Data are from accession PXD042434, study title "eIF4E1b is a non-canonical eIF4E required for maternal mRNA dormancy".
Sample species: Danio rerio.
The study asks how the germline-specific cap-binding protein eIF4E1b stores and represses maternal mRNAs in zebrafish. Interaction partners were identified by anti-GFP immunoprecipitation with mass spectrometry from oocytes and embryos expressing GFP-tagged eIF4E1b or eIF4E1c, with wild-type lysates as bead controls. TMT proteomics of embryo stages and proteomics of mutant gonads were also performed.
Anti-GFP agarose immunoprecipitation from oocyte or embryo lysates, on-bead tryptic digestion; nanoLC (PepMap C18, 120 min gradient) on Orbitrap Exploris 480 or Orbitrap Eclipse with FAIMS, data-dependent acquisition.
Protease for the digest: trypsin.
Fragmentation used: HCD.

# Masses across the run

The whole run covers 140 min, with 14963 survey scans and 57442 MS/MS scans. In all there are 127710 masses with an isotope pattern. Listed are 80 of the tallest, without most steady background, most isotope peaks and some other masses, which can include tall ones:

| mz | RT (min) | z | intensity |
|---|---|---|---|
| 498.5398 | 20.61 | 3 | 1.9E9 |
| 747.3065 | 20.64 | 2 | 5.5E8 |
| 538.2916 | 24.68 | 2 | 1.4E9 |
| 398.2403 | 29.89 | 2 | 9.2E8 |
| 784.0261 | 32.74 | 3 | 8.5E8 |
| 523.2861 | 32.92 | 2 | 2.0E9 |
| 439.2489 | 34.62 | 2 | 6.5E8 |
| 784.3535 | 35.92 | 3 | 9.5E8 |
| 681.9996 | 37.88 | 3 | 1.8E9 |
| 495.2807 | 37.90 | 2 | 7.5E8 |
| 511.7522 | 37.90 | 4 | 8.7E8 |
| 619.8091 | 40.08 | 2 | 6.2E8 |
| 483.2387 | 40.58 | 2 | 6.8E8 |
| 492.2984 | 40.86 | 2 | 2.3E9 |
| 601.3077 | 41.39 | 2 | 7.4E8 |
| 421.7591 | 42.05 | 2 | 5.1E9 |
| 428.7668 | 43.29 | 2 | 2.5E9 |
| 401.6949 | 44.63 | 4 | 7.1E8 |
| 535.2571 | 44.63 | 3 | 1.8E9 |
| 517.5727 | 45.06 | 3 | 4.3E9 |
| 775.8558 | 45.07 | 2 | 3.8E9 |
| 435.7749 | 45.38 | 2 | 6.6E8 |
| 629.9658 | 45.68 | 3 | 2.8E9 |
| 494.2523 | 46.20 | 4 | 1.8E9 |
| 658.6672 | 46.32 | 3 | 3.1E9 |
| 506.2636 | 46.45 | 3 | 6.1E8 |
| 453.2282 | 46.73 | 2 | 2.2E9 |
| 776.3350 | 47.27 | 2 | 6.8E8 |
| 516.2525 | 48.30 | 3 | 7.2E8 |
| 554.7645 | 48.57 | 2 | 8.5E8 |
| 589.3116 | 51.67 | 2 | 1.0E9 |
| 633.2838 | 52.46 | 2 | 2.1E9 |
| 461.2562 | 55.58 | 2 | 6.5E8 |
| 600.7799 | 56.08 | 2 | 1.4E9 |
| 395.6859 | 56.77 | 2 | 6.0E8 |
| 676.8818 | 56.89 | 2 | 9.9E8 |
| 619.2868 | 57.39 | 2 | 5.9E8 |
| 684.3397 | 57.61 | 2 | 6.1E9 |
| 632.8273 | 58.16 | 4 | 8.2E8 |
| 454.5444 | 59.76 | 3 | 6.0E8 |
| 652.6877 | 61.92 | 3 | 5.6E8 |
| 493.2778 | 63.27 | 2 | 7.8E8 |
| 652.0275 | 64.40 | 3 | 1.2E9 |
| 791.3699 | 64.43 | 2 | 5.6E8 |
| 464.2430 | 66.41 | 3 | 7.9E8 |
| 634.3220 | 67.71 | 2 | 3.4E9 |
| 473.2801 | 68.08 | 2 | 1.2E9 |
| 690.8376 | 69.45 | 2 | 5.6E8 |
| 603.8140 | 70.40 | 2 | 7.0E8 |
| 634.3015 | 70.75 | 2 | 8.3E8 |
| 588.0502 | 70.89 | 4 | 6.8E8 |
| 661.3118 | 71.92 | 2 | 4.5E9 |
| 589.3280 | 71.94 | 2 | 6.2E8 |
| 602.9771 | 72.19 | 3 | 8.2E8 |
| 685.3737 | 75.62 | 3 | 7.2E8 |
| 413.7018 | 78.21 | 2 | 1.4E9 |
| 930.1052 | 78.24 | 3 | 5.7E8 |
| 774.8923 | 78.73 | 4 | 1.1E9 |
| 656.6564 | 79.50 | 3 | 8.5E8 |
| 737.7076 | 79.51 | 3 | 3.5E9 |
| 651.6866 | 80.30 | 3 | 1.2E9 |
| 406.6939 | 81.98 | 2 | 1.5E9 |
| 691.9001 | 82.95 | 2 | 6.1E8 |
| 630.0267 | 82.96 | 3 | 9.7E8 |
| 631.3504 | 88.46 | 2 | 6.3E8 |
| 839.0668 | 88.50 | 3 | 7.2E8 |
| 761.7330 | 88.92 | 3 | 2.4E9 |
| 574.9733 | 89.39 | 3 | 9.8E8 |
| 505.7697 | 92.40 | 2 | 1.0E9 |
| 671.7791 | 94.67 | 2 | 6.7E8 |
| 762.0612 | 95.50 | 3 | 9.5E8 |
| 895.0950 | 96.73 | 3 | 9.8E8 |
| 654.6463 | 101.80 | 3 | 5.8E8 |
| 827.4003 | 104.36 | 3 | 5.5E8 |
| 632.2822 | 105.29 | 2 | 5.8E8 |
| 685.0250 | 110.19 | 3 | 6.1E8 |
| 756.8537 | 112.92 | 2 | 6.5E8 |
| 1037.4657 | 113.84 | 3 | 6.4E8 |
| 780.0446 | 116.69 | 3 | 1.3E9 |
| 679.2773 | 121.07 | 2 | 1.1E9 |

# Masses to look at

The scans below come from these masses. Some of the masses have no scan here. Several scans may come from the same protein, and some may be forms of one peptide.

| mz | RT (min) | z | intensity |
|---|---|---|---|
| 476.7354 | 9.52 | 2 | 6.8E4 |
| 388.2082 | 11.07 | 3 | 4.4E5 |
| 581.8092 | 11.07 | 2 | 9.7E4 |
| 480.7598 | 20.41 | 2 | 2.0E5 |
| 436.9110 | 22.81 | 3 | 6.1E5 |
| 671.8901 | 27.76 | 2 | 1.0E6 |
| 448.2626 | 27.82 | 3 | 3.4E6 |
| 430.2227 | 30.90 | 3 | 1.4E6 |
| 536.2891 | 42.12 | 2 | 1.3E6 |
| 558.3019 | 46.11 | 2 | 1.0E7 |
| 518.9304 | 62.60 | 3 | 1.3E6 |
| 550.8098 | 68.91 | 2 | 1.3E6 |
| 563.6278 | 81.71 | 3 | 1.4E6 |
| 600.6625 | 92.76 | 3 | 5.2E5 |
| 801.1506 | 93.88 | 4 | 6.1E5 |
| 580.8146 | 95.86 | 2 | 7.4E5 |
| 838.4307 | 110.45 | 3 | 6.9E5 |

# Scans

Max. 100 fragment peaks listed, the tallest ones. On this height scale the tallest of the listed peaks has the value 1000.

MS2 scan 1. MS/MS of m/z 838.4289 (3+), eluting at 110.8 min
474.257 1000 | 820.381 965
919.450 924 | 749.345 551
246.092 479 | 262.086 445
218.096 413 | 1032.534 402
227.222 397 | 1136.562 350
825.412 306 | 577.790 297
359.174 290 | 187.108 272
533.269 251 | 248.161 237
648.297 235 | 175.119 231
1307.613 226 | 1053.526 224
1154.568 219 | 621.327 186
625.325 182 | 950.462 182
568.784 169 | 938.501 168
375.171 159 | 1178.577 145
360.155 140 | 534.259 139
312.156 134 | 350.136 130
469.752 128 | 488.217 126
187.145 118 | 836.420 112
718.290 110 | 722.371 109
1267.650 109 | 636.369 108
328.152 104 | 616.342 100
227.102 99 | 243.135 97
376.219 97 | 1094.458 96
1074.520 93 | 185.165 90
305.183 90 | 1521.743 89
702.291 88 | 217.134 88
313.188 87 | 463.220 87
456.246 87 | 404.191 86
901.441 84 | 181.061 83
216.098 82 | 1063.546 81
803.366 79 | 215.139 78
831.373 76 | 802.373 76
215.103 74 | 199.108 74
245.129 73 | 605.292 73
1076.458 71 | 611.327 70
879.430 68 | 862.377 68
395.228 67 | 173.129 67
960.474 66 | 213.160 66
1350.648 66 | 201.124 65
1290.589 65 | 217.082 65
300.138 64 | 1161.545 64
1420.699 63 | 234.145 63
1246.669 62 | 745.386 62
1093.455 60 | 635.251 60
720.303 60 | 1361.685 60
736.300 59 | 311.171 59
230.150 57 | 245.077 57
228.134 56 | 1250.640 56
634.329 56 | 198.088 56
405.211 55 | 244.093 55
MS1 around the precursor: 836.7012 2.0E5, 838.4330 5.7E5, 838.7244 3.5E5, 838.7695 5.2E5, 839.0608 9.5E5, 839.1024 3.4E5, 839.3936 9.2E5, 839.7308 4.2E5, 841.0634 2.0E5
Rank 1: DVPPSINTTNIDTLLVATDQTER - very high, 99%
From: CCR4-NOT transcription complex subunit 1 (cnot1, A1A5H6)
Fragment assignments: {"y1": 175.119, "a2": 187.108, "b2": 215.103, "b3": 312.156, "PPSI internal": 395.228, "y3": 405.211, "y4": 533.269, "y5": 648.297, "y6": 749.345, "y7-18": 802.373, "y7": 820.381, "y8-18": 901.441, "y8": 919.450, "y9": 1032.534, "y11": 1246.669, "b13-18": 1350.648, "y12": 1361.685}
Likely also present: NM(ox)IPFDQMTIEDLNNTFPETK [z=3] - y2 248.161, b2 262.086, b3 375.171, y4 474.257, y5 621.327, y6 722.371, y7 836.420, b7 862.377, y8 950.462, y9 1063.546, y10 1178.577, y11 1307.613, y12 1420.699, y13 1521.743

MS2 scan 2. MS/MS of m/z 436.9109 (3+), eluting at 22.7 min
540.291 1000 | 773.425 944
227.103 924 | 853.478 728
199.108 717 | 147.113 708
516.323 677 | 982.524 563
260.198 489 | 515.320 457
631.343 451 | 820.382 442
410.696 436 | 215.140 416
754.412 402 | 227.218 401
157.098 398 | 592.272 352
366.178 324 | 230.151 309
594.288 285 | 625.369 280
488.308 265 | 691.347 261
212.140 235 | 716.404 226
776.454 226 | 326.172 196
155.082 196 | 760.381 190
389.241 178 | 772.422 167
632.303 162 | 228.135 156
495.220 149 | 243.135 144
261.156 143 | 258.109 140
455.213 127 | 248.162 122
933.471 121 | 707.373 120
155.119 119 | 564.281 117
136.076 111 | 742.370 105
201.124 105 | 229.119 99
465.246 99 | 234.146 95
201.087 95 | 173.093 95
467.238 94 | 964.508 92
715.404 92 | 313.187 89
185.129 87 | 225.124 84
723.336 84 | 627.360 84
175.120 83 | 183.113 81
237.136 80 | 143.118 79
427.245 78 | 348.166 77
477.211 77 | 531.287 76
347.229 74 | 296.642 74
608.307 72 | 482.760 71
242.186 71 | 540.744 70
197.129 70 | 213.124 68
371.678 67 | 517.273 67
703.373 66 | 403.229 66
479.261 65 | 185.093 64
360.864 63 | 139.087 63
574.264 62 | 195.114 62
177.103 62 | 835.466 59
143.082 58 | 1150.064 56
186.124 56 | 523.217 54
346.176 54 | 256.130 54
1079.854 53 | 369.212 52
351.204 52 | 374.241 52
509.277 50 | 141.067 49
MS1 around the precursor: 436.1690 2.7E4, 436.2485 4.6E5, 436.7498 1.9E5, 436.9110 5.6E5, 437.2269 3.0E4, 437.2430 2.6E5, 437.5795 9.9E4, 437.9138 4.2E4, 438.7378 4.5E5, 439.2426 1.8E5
Rank 1: TKPEVEHVELK - very high, 99%
From: RNA-binding protein 28 (rbm28, Q7ZTZ1)
Fragment assignments: {"y1": 147.113, "b2-18": 212.140, "b2-17": 213.124, "b2": 230.151, "y2-18": 242.186, "y2": 260.198, "y5^2+": 313.187, "PEV internal": 326.172, "VEH-18 internal": 348.166, "VEH internal": 366.178, "y3": 389.241, "y10^3+": 403.229, "y7^2+": 427.245, "PEVE internal": 455.213, "VEHV internal": 465.246, "HVEL internal": 479.261, "y8-18^2+": 482.760, "y4": 488.308, "EVEH internal": 495.220, "y9-18^2+": 531.287, "y9^2+": 540.291, "PEVEH internal": 592.272, "y5": 625.369, "PEVEHV internal": 691.347, "y6": 754.412, "y7-18": 835.466, "y7": 853.478, "y8-18": 964.508, "y8": 982.524}
Likely also present: VGAEPGITK [z=2] - b2 157.098, b3 228.135, y2 248.162, y5 515.320, y7 715.404, y8 772.422

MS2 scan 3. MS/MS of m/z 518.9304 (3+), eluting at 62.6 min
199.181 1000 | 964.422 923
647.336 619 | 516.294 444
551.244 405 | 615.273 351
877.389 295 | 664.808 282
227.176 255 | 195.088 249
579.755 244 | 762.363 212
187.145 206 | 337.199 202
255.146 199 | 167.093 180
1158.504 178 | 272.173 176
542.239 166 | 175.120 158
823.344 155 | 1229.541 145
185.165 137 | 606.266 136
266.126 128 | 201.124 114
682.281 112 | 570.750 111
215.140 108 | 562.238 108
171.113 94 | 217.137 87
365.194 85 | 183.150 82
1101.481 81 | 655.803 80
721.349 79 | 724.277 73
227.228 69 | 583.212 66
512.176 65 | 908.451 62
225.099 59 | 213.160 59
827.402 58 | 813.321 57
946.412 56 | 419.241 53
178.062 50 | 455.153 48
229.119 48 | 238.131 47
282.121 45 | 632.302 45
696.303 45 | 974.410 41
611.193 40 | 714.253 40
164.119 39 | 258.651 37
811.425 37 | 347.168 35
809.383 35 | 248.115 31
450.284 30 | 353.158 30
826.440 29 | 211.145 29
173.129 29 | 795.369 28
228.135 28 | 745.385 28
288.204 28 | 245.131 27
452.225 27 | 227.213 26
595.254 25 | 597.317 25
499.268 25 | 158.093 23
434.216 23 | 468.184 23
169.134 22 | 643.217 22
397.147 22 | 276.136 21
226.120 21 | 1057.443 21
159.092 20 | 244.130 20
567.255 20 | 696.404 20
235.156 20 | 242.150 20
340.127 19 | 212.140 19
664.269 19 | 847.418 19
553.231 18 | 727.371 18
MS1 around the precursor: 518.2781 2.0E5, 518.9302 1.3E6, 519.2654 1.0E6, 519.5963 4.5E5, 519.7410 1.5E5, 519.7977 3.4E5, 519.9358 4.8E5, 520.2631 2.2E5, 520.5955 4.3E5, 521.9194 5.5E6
Rank 1: IIVAGHSDDMPFPR - very high, 99%
From: Mitochondrial fission factor homolog B (zgc:66022, Q7SZQ4)
Fragment assignments: {"y1-17": 158.093, "GH-28 internal": 167.093, "VA internal": 171.113, "y1": 175.120, "IV-28 internal": 185.165, "GH internal": 195.088, "a2": 199.181, "IV internal": 213.160, "HS internal": 225.099, "b2": 227.176, "VAG internal": 228.135, "PF internal": 245.131, "y2-17": 255.146, "y4^2+": 258.651, "AGH internal": 266.126, "y2": 272.173, "GHS internal": 282.121, "HSD internal": 340.127, "AGHS internal": 353.158, "VAGH internal": 365.194, "GHSD internal": 397.147, "y3": 419.241, "HSDD internal": 455.153, "y4-17": 499.268, "y4": 516.294, "y9-18^2+": 542.239, "y9^2+": 551.244, "y10-18^2+": 570.750, "y10^2+": 579.755, "y11-18^2+": 606.266, "y11^2+": 615.273, "y5": 647.336, "y12-18^2+": 655.803, "y12^2+": 664.808, "y13^2+": 721.349, "y6": 762.363, "y7": 877.389, "b9": 908.451, "y8-18": 946.412, "y8": 964.422, "y9": 1101.481, "y10": 1158.504, "y11": 1229.541}

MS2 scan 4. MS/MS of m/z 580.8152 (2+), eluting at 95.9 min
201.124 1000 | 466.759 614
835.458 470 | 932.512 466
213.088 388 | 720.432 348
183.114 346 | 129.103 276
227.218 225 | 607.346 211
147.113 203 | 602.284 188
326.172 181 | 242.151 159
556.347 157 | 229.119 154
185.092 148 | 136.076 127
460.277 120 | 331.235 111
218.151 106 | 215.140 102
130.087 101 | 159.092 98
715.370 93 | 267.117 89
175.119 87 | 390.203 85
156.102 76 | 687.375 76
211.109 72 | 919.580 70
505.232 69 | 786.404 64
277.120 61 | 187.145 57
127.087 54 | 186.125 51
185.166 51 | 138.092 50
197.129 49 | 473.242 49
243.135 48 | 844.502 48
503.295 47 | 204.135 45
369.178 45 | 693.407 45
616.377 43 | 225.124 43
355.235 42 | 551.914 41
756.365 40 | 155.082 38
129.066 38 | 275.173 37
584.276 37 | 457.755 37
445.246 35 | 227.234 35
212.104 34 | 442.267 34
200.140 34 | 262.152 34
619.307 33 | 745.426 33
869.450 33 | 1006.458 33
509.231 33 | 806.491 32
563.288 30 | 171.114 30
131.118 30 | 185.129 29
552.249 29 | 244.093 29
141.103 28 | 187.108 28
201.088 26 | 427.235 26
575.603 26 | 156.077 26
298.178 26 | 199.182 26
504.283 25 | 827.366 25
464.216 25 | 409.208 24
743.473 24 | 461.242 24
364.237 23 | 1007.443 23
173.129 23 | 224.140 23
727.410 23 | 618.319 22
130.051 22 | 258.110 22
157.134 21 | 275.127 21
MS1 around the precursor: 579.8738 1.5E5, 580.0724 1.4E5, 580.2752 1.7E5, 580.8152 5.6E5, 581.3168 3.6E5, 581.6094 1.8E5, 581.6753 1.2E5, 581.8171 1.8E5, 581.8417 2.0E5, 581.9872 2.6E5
Rank 1: EVPDLFELAK - very high, 99%
From: Zona occludens protein 1 (tjp1a, A0A8M2BG85)
Fragment assignments: {"y1-18": 129.103, "y1-17": 130.087, "y1": 147.113, "LA-28 internal": 157.134, "PD-28 internal": 185.092, "LA internal": 185.129, "VP internal": 197.129, "y2-18": 200.140, "a2": 201.124, "b2-18": 211.109, "PD internal": 213.088, "EL-28 internal": 215.140, "y2": 218.151, "EL-18 internal": 225.124, "b2": 229.119, "EL internal": 243.135, "FE internal": 277.120, "a3": 298.178, "b3": 326.172, "y3": 331.235, "LFE internal": 390.203, "y4-18": 442.267, "y8-18^2+": 457.755, "y4": 460.277, "FELA internal": 461.242, "y8^2+": 466.759, "PDLF internal": 473.242, "DLFE internal": 505.232, "PDLFE internal": 602.284, "y5": 607.346, "PDLFEL internal": 715.370, "y6": 720.432, "y7": 835.458, "y8": 932.512}

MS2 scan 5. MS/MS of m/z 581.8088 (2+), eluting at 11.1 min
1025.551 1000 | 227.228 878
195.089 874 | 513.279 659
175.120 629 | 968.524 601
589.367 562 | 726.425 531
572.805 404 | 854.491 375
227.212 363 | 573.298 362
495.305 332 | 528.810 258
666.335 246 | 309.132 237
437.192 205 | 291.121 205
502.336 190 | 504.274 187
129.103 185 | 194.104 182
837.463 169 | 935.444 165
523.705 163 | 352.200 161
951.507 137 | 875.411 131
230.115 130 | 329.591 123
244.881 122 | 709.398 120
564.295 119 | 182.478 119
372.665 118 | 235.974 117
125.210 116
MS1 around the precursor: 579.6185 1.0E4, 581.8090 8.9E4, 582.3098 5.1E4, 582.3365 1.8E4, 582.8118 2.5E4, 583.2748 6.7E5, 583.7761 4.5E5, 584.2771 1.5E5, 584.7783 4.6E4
Rank 1: HGNQHSTLIR - very high, 99%
From: Large ribosomal subunit protein mL49 (mrpl49, E7F2U2)
Fragment assignments: {"y1": 175.120, "b2": 195.089, "b3-18": 291.121, "b3": 309.132, "b7-18^2+": 372.665, "b4": 437.192, "y4": 502.336, "y9-18^2+": 504.274, "y9^2+": 513.279, "parent-18^2+": 572.805, "parent-17^2+": 573.298, "y5": 589.367, "y6-17": 709.398, "y6": 726.425, "y7-17": 837.463, "y7": 854.491, "b8": 875.411, "y8-17": 951.507, "y8": 968.524, "y9": 1025.551}

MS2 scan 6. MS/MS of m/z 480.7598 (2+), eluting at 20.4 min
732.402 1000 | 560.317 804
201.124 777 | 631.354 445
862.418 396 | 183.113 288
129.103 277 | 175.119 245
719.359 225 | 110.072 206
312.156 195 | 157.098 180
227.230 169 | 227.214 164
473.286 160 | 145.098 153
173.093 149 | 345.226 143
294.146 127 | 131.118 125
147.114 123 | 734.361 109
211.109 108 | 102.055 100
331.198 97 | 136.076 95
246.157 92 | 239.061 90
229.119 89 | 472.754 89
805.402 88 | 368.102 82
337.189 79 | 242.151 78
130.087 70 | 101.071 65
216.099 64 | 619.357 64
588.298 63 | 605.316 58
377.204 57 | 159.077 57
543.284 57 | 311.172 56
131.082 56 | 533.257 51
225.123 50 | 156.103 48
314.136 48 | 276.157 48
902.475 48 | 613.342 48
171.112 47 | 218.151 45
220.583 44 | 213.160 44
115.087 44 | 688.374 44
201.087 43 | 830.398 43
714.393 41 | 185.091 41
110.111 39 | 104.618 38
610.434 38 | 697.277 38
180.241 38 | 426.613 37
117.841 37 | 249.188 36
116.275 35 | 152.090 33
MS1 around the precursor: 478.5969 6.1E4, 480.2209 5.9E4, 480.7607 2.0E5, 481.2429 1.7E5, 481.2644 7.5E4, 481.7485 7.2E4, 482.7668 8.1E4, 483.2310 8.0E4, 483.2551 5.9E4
Rank 1: EVTASQVAR - very high, 99%
From: CCR4-NOT transcription complex subunit 1 (cnot1, A1A5H6)
Fragment assignments: {"Imm-Q": 101.071, "a1": 102.055, "AS-28 internal": 131.082, "TA-28 internal": 145.098, "AS internal": 159.077, "VA internal": 171.112, "TA internal": 173.093, "y1": 175.119, "a2": 201.124, "b2-18": 211.109, "SQ internal": 216.099, "b2": 229.119, "y2": 246.157, "b3-18": 312.156, "y3": 345.226, "y4": 473.286, "y5": 560.317, "y6-18": 613.342, "y6": 631.354, "y7-18": 714.393, "y7": 732.402}

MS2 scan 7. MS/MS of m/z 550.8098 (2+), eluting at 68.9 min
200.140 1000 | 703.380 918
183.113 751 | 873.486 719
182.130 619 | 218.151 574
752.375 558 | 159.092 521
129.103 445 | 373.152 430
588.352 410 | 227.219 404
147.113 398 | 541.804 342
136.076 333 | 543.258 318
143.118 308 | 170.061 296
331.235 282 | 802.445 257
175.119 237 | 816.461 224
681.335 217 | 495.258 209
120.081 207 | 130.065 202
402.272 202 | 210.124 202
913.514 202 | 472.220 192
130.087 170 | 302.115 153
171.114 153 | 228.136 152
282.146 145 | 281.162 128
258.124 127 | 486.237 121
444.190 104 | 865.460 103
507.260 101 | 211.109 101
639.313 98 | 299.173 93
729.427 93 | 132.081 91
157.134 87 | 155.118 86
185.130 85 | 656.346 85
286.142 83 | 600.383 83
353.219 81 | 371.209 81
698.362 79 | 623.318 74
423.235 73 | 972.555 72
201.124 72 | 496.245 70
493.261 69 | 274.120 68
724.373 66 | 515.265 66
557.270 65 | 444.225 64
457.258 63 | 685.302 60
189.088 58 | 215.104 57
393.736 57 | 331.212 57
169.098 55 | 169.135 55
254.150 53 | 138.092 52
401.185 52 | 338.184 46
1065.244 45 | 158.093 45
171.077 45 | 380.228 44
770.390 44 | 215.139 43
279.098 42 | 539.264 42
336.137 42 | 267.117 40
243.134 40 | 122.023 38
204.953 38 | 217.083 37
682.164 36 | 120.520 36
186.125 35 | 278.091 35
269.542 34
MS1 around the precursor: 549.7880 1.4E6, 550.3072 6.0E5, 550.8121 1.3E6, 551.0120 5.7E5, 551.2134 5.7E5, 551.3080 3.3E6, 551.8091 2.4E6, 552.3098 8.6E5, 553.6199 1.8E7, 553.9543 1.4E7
Rank 1: QVAVDWAIAK - very high, 99%
From: RNA-binding protein 28 (rbm28, Q7ZTZ1)
Fragment assignments: {"y1-18": 129.103, "y1-17": 130.087, "VA-28 internal": 143.118, "y1": 147.113, "AI-28 internal": 157.134, "Imm-W": 159.092, "VA internal": 171.114, "AI internal": 185.130, "a2": 200.140, "y2-17": 201.124, "b2-18": 210.124, "b2-17": 211.109, "VD internal": 215.104, "y2": 218.151, "b2": 228.136, "WA internal": 258.124, "DW-28 internal": 274.120, "b3-18": 281.162, "b3-17": 282.146, "AVD internal": 286.142, "b3": 299.173, "DW internal": 302.115, "y3": 331.235, "WAI internal": 371.209, "DWA internal": 373.152, "b4-18": 380.228, "VDW internal": 401.185, "y4": 402.272, "AVDW internal": 472.220, "DWAI internal": 486.237, "b5-18": 495.258, "b5-17": 496.245, "parent-18^2+": 541.804, "y5": 588.352, "b6-18": 681.335, "y6": 703.380, "b7-18": 752.375, "b7": 770.390, "y7": 802.445, "b8-18": 865.460, "y8": 873.486, "y9": 972.555}

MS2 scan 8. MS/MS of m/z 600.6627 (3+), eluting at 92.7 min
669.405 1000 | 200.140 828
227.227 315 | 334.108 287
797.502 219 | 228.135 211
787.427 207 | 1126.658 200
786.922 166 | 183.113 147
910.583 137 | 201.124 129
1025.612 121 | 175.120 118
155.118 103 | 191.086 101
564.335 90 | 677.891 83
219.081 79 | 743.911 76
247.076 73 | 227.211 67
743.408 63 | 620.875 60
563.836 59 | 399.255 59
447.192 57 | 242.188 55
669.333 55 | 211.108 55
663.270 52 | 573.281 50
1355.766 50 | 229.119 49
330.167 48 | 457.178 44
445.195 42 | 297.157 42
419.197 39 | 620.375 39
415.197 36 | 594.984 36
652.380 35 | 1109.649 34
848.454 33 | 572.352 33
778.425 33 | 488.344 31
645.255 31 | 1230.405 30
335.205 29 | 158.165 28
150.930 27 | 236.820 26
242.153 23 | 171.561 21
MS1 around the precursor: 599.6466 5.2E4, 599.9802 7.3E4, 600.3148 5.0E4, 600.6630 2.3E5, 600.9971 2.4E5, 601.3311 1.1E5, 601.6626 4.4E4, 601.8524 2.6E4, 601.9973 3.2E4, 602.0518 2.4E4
Rank 1: NLSMDITDLKPGNLLR - very high, 99%
From: CCR4-NOT transcription complex subunit 1 (cnot1, A1A5H6)
Fragment assignments: {"y1": 175.120, "LS-18 internal": 183.113, "SM-28 internal": 191.086, "a2": 200.140, "LS internal": 201.124, "b2-17": 211.108, "SM internal": 219.081, "b2": 228.135, "DI internal": 229.119, "LK internal": 242.188, "MD internal": 247.076, "b3-18": 297.157, "DIT internal": 330.167, "SMD internal": 334.108, "y6^2+": 335.205, "y7^2+": 399.255, "DITD internal": 445.195, "LSMD internal": 447.192, "y10^2+": 563.836, "y5": 572.352, "parent-17^3+": 594.984, "y11^2+": 620.375, "y6-17": 652.380, "y6": 669.405, "y12^2+": 677.891, "y13^2+": 743.408, "y13^2+ 13C": 743.911, "y14^2+": 786.922, "y14^2+ 13C": 787.427, "y7": 797.502, "y8": 910.583, "y9": 1025.612, "y10": 1126.658}

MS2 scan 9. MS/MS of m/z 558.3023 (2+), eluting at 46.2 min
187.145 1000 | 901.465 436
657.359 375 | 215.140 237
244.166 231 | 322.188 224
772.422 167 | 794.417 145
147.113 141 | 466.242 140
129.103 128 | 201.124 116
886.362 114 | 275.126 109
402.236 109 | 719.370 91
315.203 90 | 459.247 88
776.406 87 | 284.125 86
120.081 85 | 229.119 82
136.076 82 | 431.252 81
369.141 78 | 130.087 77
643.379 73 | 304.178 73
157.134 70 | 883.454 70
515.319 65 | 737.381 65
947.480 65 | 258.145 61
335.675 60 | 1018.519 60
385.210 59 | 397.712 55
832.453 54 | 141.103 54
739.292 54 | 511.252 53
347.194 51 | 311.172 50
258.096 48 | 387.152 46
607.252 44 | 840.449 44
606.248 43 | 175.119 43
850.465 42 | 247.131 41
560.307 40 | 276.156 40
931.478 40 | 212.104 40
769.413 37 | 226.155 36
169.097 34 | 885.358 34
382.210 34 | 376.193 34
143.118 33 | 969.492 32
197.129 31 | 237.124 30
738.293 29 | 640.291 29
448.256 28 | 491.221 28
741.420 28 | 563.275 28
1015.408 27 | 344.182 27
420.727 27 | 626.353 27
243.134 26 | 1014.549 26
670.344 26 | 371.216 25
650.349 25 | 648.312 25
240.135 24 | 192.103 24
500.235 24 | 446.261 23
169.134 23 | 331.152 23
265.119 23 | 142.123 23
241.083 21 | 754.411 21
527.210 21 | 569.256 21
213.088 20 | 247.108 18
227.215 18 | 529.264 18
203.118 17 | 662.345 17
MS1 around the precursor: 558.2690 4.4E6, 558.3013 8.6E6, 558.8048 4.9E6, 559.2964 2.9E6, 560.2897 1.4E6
Rank 1: TLEEQLSAPK - very high, 99%
From: CCR4-NOT transcription complex subunit 1 (cnot1, A1A5H6)
Fragment assignments: {"y1-18": 129.103, "y1-17": 130.087, "AP-28 internal": 141.103, "y1": 147.113, "AP internal": 169.097, "a2": 187.145, "b2-18": 197.129, "LS internal": 201.124, "b2": 215.140, "y2-18": 226.155, "LE internal": 243.134, "y2": 244.166, "y3": 315.203, "b3": 344.182, "EEQ-18 internal": 369.141, "y4-17": 385.210, "EEQ internal": 387.152, "y4": 402.236, "LEEQ internal": 500.235, "y5": 515.319, "y6-17": 626.353, "y6": 643.379, "y7-18": 754.411, "y7": 772.422, "y8-18": 883.454, "y8": 901.465, "b9": 969.492, "y9": 1014.549}

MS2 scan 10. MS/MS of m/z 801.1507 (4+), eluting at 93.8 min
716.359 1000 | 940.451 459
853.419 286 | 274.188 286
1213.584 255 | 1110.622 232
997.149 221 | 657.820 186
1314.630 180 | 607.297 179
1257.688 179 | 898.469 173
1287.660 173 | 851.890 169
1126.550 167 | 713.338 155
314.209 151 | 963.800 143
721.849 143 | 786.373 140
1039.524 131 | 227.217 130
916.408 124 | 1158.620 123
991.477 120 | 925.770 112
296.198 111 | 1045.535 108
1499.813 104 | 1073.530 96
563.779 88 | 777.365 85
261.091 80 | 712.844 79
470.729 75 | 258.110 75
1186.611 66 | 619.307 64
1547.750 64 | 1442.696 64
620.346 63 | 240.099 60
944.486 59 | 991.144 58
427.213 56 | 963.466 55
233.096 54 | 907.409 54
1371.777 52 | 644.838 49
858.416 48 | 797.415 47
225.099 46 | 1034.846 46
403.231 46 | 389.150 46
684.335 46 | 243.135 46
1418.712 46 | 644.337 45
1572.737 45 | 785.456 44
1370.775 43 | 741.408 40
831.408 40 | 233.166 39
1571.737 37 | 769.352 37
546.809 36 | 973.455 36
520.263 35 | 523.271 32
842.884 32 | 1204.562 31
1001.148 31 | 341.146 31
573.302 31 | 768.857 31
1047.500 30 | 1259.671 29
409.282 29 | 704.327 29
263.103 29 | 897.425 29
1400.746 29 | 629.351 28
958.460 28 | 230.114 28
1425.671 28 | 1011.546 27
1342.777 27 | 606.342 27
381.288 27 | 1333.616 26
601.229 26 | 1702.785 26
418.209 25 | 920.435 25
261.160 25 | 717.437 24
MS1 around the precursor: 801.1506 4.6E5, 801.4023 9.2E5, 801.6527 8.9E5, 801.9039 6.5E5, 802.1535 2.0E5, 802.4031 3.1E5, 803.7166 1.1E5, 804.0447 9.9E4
Rank 1: VLTLSDRPLDFLEMEQTSSVSHPSEEVR - very high, 99%
From: Mitochondrial fission factor homolog B (zgc:66022, Q7SZQ4)
Fragment assignments: {"SH internal": 225.099, "QT internal": 230.114, "EM-28 internal": 233.096, "FL-28 internal": 233.166, "EQ-18 internal": 240.099, "LE internal": 243.135, "EQ internal": 258.110, "EM internal": 261.091, "FL internal": 261.160, "DF internal": 263.103, "y2": 274.188, "b3-18": 296.198, "b3": 314.209, "MEQ internal": 389.150, "y3": 403.231, "b4-18": 409.282, "y7-18^2+": 418.209, "y7^2+": 427.213, "y8^2+": 470.729, "y9^2+": 520.263, "b10-18^2+": 546.809, "y10^2+": 563.779, "y11^2+": 607.297, "y5": 619.307, "b11-18^2+": 620.346, "b6": 629.351, "y12^2+": 657.820, "y13-18^2+": 712.844, "y13-17^2+": 713.338, "y6": 716.359, "y13^2+": 721.849, "b13-18^2+": 741.408, "y14-18^2+": 777.365, "b7": 785.456, "y14^2+": 786.373, "y15-18^2+": 842.884, "y15^2+": 851.890, "y7": 853.419, "y22^3+": 858.416, "y16-18^2+": 907.409, "y16^2+": 916.408, "y24^3+": 925.770, "y8": 940.451, "b16^2+": 944.486, "y25^3+": 963.466, "y25^3+ 13C": 963.800, "y26^3+": 997.149, "y27^3+": 1034.846, "y9": 1039.524, "b19-17^2+": 1073.530, "b10": 1110.622, "y10": 1126.550, "y11": 1213.584, "b11": 1257.688, "y12": 1314.630, "a12": 1342.777, "b12": 1370.775, "b12 13C": 1371.777, "y13-17": 1425.671, "y13": 1442.696, "b13": 1499.813, "y14": 1571.737, "y14 13C": 1572.737, "y15": 1702.785}

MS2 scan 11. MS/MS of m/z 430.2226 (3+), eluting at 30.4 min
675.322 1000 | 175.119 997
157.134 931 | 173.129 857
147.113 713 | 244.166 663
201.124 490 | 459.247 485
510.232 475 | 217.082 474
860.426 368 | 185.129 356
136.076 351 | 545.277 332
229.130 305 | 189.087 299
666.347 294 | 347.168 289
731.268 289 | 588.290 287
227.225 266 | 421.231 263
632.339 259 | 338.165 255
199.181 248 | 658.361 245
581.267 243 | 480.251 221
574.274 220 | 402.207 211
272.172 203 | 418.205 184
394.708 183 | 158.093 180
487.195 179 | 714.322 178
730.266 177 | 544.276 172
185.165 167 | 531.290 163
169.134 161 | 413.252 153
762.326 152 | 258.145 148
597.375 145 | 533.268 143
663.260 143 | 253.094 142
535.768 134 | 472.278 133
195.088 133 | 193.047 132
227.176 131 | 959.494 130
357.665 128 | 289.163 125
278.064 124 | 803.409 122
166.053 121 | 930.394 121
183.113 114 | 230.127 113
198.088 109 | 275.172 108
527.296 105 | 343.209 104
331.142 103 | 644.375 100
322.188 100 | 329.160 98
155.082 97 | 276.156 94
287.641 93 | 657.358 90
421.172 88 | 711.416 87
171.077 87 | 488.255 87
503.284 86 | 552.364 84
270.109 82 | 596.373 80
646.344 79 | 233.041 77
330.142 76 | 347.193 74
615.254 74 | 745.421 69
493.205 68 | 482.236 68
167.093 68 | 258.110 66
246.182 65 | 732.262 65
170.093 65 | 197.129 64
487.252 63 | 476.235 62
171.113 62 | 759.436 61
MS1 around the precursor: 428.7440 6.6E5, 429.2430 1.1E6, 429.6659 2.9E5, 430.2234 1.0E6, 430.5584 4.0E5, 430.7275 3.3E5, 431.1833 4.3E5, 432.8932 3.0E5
Rank 1: LSEVGHYEQVK - very high, 99%
From: CCR4-NOT transcription complex subunit 1 (cnot1, A1A5H6)
Fragment assignments: {"Imm-Y": 136.076, "y1": 147.113, "a2": 173.129, "b2-18": 183.113, "b2": 201.124, "y2": 246.182, "y6^2+": 402.207, "YEQ internal": 421.172, "y8^2+": 480.251, "GHYE internal": 487.195, "y4": 503.284, "y9-18^2+": 535.768, "y10^2+": 588.290, "y5": 666.347, "y6": 803.409, "y7": 860.426, "y8": 959.494}

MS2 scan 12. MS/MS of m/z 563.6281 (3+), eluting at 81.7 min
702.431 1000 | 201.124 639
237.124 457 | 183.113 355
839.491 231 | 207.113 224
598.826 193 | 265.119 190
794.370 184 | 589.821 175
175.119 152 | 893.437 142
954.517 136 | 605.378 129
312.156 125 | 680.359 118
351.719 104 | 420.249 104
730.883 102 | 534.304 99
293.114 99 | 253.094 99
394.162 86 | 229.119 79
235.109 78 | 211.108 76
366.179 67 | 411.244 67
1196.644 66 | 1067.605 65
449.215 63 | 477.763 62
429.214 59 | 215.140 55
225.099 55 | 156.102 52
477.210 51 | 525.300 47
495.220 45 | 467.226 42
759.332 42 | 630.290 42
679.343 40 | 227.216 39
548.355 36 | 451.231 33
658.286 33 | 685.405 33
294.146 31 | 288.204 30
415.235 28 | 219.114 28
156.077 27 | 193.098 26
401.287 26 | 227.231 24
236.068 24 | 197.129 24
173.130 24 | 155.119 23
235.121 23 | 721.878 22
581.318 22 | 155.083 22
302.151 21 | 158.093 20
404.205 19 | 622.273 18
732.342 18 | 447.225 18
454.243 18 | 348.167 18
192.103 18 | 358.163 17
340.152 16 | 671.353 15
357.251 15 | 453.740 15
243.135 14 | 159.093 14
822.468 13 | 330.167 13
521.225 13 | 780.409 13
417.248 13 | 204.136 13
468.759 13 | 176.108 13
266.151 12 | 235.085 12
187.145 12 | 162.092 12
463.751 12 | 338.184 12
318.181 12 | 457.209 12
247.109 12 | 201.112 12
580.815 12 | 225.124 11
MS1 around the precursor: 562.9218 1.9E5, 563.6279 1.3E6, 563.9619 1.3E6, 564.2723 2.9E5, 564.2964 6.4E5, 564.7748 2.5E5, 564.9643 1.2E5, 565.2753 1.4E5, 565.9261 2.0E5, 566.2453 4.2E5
Rank 1: EVTYELDHPGFLIR - very high, 99%
From: CCR4-NOT transcription complex subunit 1 (cnot1, A1A5H6)
Fragment assignments: {"PG internal": 155.083, "y1-17": 158.093, "y1": 175.119, "a2": 201.124, "b2-18": 211.108, "EL-28 internal": 215.140, "DH-28 internal": 225.099, "EL-18 internal": 225.124, "b2": 229.119, "HP internal": 235.121, "TY-28 internal": 237.124, "EL internal": 243.135, "TY-18 internal": 247.109, "DH internal": 253.094, "TY internal": 265.119, "y2": 288.204, "YE internal": 293.114, "PGF internal": 302.151, "b3-18": 312.156, "GFL internal": 318.181, "b3": 330.167, "ELD-18 internal": 340.152, "y6^2+": 351.719, "ELD internal": 358.163, "LDH internal": 366.179, "TYE internal": 394.162, "y3": 401.287, "PGFL internal": 415.235, "y7^2+": 420.249, "y8-18^2+": 468.759, "y8^2+": 477.763, "ELDH internal": 495.220, "YELD internal": 521.225, "y9-18^2+": 525.300, "y9^2+": 534.304, "y4": 548.355, "y10-18^2+": 589.821, "y10^2+": 598.826, "y5": 605.378, "b5": 622.273, "y11-18^2+": 671.353, "y11^2+": 680.359, "y6-17": 685.405, "y6": 702.431, "y12-18^2+": 721.878, "y12^2+": 730.883, "y7-17": 822.468, "y7": 839.491, "y8": 954.517, "y9": 1067.605, "y10": 1196.644}

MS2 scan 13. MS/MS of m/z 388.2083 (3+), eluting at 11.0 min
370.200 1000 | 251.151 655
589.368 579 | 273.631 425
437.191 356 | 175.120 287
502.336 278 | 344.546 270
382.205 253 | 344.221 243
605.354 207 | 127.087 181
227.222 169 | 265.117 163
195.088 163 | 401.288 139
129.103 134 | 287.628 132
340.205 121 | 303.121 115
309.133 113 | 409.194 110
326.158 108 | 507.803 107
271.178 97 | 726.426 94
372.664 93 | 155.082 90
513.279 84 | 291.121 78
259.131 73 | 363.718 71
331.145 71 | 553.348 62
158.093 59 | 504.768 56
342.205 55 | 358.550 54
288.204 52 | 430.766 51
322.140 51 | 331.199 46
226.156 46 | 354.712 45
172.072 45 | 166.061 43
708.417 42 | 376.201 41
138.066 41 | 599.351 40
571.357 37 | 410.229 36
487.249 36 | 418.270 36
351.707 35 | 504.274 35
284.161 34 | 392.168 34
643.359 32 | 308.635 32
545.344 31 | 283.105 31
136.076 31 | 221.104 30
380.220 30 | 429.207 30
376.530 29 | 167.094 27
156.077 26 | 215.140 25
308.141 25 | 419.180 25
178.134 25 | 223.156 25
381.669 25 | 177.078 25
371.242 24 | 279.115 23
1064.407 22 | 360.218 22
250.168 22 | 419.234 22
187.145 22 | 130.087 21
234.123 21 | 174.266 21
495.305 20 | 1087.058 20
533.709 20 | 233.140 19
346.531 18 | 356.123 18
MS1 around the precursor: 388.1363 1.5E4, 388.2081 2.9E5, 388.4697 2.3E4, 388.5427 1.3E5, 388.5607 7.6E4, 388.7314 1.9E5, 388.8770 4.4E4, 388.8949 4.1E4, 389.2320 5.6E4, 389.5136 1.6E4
Same neutral mass as scan 5, at another charge and at about the same time. Recurring here: that scan's b2, b3, b4, y1, y4, y5, y6 and y9^2+.
Rank 1: HGNQHSTLIR - very high, 99%
From: Large ribosomal subunit protein mL49 (mrpl49, E7F2U2)
Fragment assignments: {"y1-17": 158.093, "a2": 167.094, "y1": 175.120, "b2-18": 177.078, "b2": 195.088, "y2-17": 271.178, "b5-17^2+": 279.115, "b5^2+": 287.628, "y2": 288.204, "b3-18": 291.121, "b3": 309.133, "b6-18^2+": 322.140, "b6^2+": 331.145, "y6-18^2+": 354.712, "y6^2+": 363.718, "b7-18^2+": 372.664, "b7^2+": 381.669, "parent-18^3+": 382.205, "y3": 401.288, "a4": 409.194, "b4-18": 419.180, "y7-17^2+": 419.234, "b8-18^2+": 429.207, "b4": 437.191, "y4": 502.336, "y9-18^2+": 504.274, "y9-17^2+": 504.768, "y9^2+": 513.279, "y5-18": 571.357, "y5": 589.368, "y6-18": 708.417, "y6": 726.426}

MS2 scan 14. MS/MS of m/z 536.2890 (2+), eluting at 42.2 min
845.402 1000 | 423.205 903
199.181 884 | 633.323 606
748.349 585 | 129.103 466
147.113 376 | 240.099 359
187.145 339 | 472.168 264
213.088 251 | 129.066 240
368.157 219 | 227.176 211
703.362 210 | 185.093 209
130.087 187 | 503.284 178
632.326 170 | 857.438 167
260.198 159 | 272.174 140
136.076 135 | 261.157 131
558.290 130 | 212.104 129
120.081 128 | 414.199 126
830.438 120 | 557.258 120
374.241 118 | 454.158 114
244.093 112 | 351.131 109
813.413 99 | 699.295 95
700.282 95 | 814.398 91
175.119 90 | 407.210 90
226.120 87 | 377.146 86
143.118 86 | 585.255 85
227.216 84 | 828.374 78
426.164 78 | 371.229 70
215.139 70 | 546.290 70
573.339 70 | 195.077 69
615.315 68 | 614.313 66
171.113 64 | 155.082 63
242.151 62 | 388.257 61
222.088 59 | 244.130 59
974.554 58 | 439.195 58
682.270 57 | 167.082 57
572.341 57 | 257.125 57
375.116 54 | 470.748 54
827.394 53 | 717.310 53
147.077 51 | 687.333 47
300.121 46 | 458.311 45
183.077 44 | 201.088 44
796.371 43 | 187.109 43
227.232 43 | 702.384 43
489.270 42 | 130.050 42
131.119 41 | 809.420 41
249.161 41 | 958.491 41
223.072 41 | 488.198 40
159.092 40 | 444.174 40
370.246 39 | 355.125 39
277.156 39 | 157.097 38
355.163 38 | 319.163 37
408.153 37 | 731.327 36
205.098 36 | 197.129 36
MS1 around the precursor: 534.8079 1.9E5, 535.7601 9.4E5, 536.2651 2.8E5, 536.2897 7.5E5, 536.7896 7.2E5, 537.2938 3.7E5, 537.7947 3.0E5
Rank 1: ILPDSGDLNK - very high, 99%
From: CCR4-NOT transcription complex subunit 1 (cnot1, A1A5H6)
Fragment assignments: {"y1-18": 129.103, "y1-17": 130.087, "y1": 147.113, "PD-28 internal": 185.093, "a2": 199.181, "PD internal": 213.088, "b2": 227.176, "y2-17": 244.130, "y2": 261.157, "PDS internal": 300.121, "y3": 374.241, "DSGD internal": 375.116, "y8-18^2+": 414.199, "y8^2+": 423.205, "PDSGD internal": 472.168, "y4": 489.270, "y5": 546.290, "PDSGDL internal": 585.255, "y6-18": 615.315, "y6": 633.323, "y7-17": 731.327, "y7": 748.349, "y8-18": 827.394, "y8-17": 828.374, "y8": 845.402, "y9": 958.491}

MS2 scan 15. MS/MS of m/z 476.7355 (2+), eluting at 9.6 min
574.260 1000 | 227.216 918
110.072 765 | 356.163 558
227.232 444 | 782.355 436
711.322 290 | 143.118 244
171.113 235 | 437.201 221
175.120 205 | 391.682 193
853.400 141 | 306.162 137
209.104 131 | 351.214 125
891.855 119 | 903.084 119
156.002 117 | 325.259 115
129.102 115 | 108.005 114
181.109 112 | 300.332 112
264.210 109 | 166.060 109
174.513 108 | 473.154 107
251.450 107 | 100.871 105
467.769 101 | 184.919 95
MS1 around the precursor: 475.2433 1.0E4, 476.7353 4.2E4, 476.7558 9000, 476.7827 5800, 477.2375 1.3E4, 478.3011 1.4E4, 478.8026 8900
Rank 1: VAAHHMMR - very high, 99%
From: CCR4-NOT transcription complex subunit 1 (cnot1, A1A5H6)
Fragment assignments: {"Imm-H": 110.072, "a2": 143.118, "b2": 171.113, "y1": 175.120, "AH-28 internal": 181.109, "AH internal": 209.104, "y2": 306.162, "y5^2+": 356.163, "y6^2+": 391.682, "y3": 437.201, "y4": 574.260, "y5": 711.322, "y6": 782.355, "y7": 853.400}

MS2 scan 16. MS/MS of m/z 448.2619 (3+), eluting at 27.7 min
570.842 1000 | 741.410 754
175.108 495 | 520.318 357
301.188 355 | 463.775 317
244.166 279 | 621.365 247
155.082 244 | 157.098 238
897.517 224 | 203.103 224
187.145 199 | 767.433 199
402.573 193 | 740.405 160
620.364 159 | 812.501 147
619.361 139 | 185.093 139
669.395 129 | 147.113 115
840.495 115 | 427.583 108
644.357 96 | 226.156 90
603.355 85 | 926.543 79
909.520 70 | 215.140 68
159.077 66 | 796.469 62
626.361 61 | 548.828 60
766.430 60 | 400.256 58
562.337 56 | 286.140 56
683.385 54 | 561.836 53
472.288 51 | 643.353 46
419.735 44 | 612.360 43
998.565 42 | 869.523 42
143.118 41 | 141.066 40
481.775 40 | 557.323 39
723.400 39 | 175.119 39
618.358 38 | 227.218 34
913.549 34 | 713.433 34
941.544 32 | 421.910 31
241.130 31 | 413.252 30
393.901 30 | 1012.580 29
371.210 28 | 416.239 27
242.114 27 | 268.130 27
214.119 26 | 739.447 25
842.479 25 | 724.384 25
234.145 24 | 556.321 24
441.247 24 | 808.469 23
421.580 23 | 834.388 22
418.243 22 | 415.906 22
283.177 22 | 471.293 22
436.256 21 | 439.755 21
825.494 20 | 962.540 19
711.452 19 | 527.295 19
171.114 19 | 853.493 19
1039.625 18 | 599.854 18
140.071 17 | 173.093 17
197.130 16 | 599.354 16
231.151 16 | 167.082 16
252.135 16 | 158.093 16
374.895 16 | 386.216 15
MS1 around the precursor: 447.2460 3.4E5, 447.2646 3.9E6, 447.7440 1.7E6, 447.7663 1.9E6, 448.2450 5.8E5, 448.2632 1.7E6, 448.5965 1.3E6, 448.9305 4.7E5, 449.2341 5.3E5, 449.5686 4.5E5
Rank 1: TTTITRPTAVGPK - very high, 99%
From: CCR4-NOT transcription complex subunit 1 (cnot1, A1A5H6)
Fragment assignments: {"AV-28 internal": 143.118, "y1": 147.113, "VG internal": 157.098, "AV internal": 171.114, "TA internal": 173.093, "a2": 175.108, "b2-18": 185.093, "TI-28 internal": 187.145, "TI-18 internal": 197.130, "b2": 203.103, "TI internal": 215.140, "y2-18": 226.156, "y2": 244.166, "y3-18": 283.177, "b3-18": 286.140, "y3": 301.188, "y4": 400.256, "y8^2+": 413.252, "y9^2+": 463.775, "y5": 471.293, "TITR internal": 472.288, "y10^2+": 520.318, "y11-18^2+": 561.836, "y11-18^2+ 13C": 562.337, "y11^2+": 570.842, "y12-18^2+": 612.360, "y12^2+": 621.365, "y7": 669.395, "y8-17": 808.469, "y8": 825.494, "y9-17": 909.520, "y9": 926.543, "y10": 1039.625}
Likely also present: GPPSGLGGPR [z=2] - b2 155.082, y1 175.119, b3 252.135, y4 386.216, y6 556.321, y7 643.353, y8 740.405

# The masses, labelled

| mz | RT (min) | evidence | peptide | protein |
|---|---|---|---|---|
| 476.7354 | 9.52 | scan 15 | VAAHHMMR | cnot1 |
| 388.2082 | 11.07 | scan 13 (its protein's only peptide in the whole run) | HGNQHSTLIR | mrpl49 (rests on one peptide) |
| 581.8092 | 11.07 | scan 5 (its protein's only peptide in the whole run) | HGNQHSTLIR | mrpl49 (rests on one peptide) |
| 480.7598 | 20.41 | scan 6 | EVTASQVAR | cnot1 |
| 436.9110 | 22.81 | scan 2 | TKPEVEHVELK | rbm28 |
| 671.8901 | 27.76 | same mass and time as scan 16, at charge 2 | TTTITRPTAVGPK | cnot1 |
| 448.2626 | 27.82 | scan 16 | TTTITRPTAVGPK | cnot1 |
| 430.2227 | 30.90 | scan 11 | LSEVGHYEQVK | cnot1 |
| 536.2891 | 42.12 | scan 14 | ILPDSGDLNK | cnot1 |
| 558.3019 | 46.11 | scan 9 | TLEEQLSAPK | cnot1 |
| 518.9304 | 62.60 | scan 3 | IIVAGHSDDMPFPR | zgc:66022 |
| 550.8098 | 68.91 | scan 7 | QVAVDWAIAK | rbm28 |
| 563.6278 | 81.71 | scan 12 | EVTYELDHPGFLIR | cnot1 |
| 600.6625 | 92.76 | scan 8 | NLSMDITDLKPGNLLR | cnot1 |
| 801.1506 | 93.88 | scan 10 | VLTLSDRPLDFLEMEQTSSVSHPSEEVR | zgc:66022 |
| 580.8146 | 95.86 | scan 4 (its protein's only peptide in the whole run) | EVPDLFELAK | tjp1a (rests on one peptide) |
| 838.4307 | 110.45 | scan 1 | DVPPSINTTNIDTLLVATDQTER | cnot1 |

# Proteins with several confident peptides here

- Scans 1, 6, 8, 9, 11, 12, 14, 15 and 16: 9 peptides of CCR4-NOT transcription complex subunit 1 (cnot1, A1A5H6). These scans cover residues 239-248, 284-292, 356-369, 460-470, 1043-1055, 1057-1079, 1281-1296, 1303-1312 and 1437-1444 of its 2374 residues.
- Scans 2 and 7: 2 peptides of RNA-binding protein 28 (rbm28, Q7ZTZ1). These scans cover residues 305-314 and 753-763 of its 864 residues.
- Scans 3 and 10: 2 peptides of Mitochondrial fission factor homolog B (zgc:66022, Q7SZQ4). These scans cover residues 68-81 and 103-130 of its 230 residues.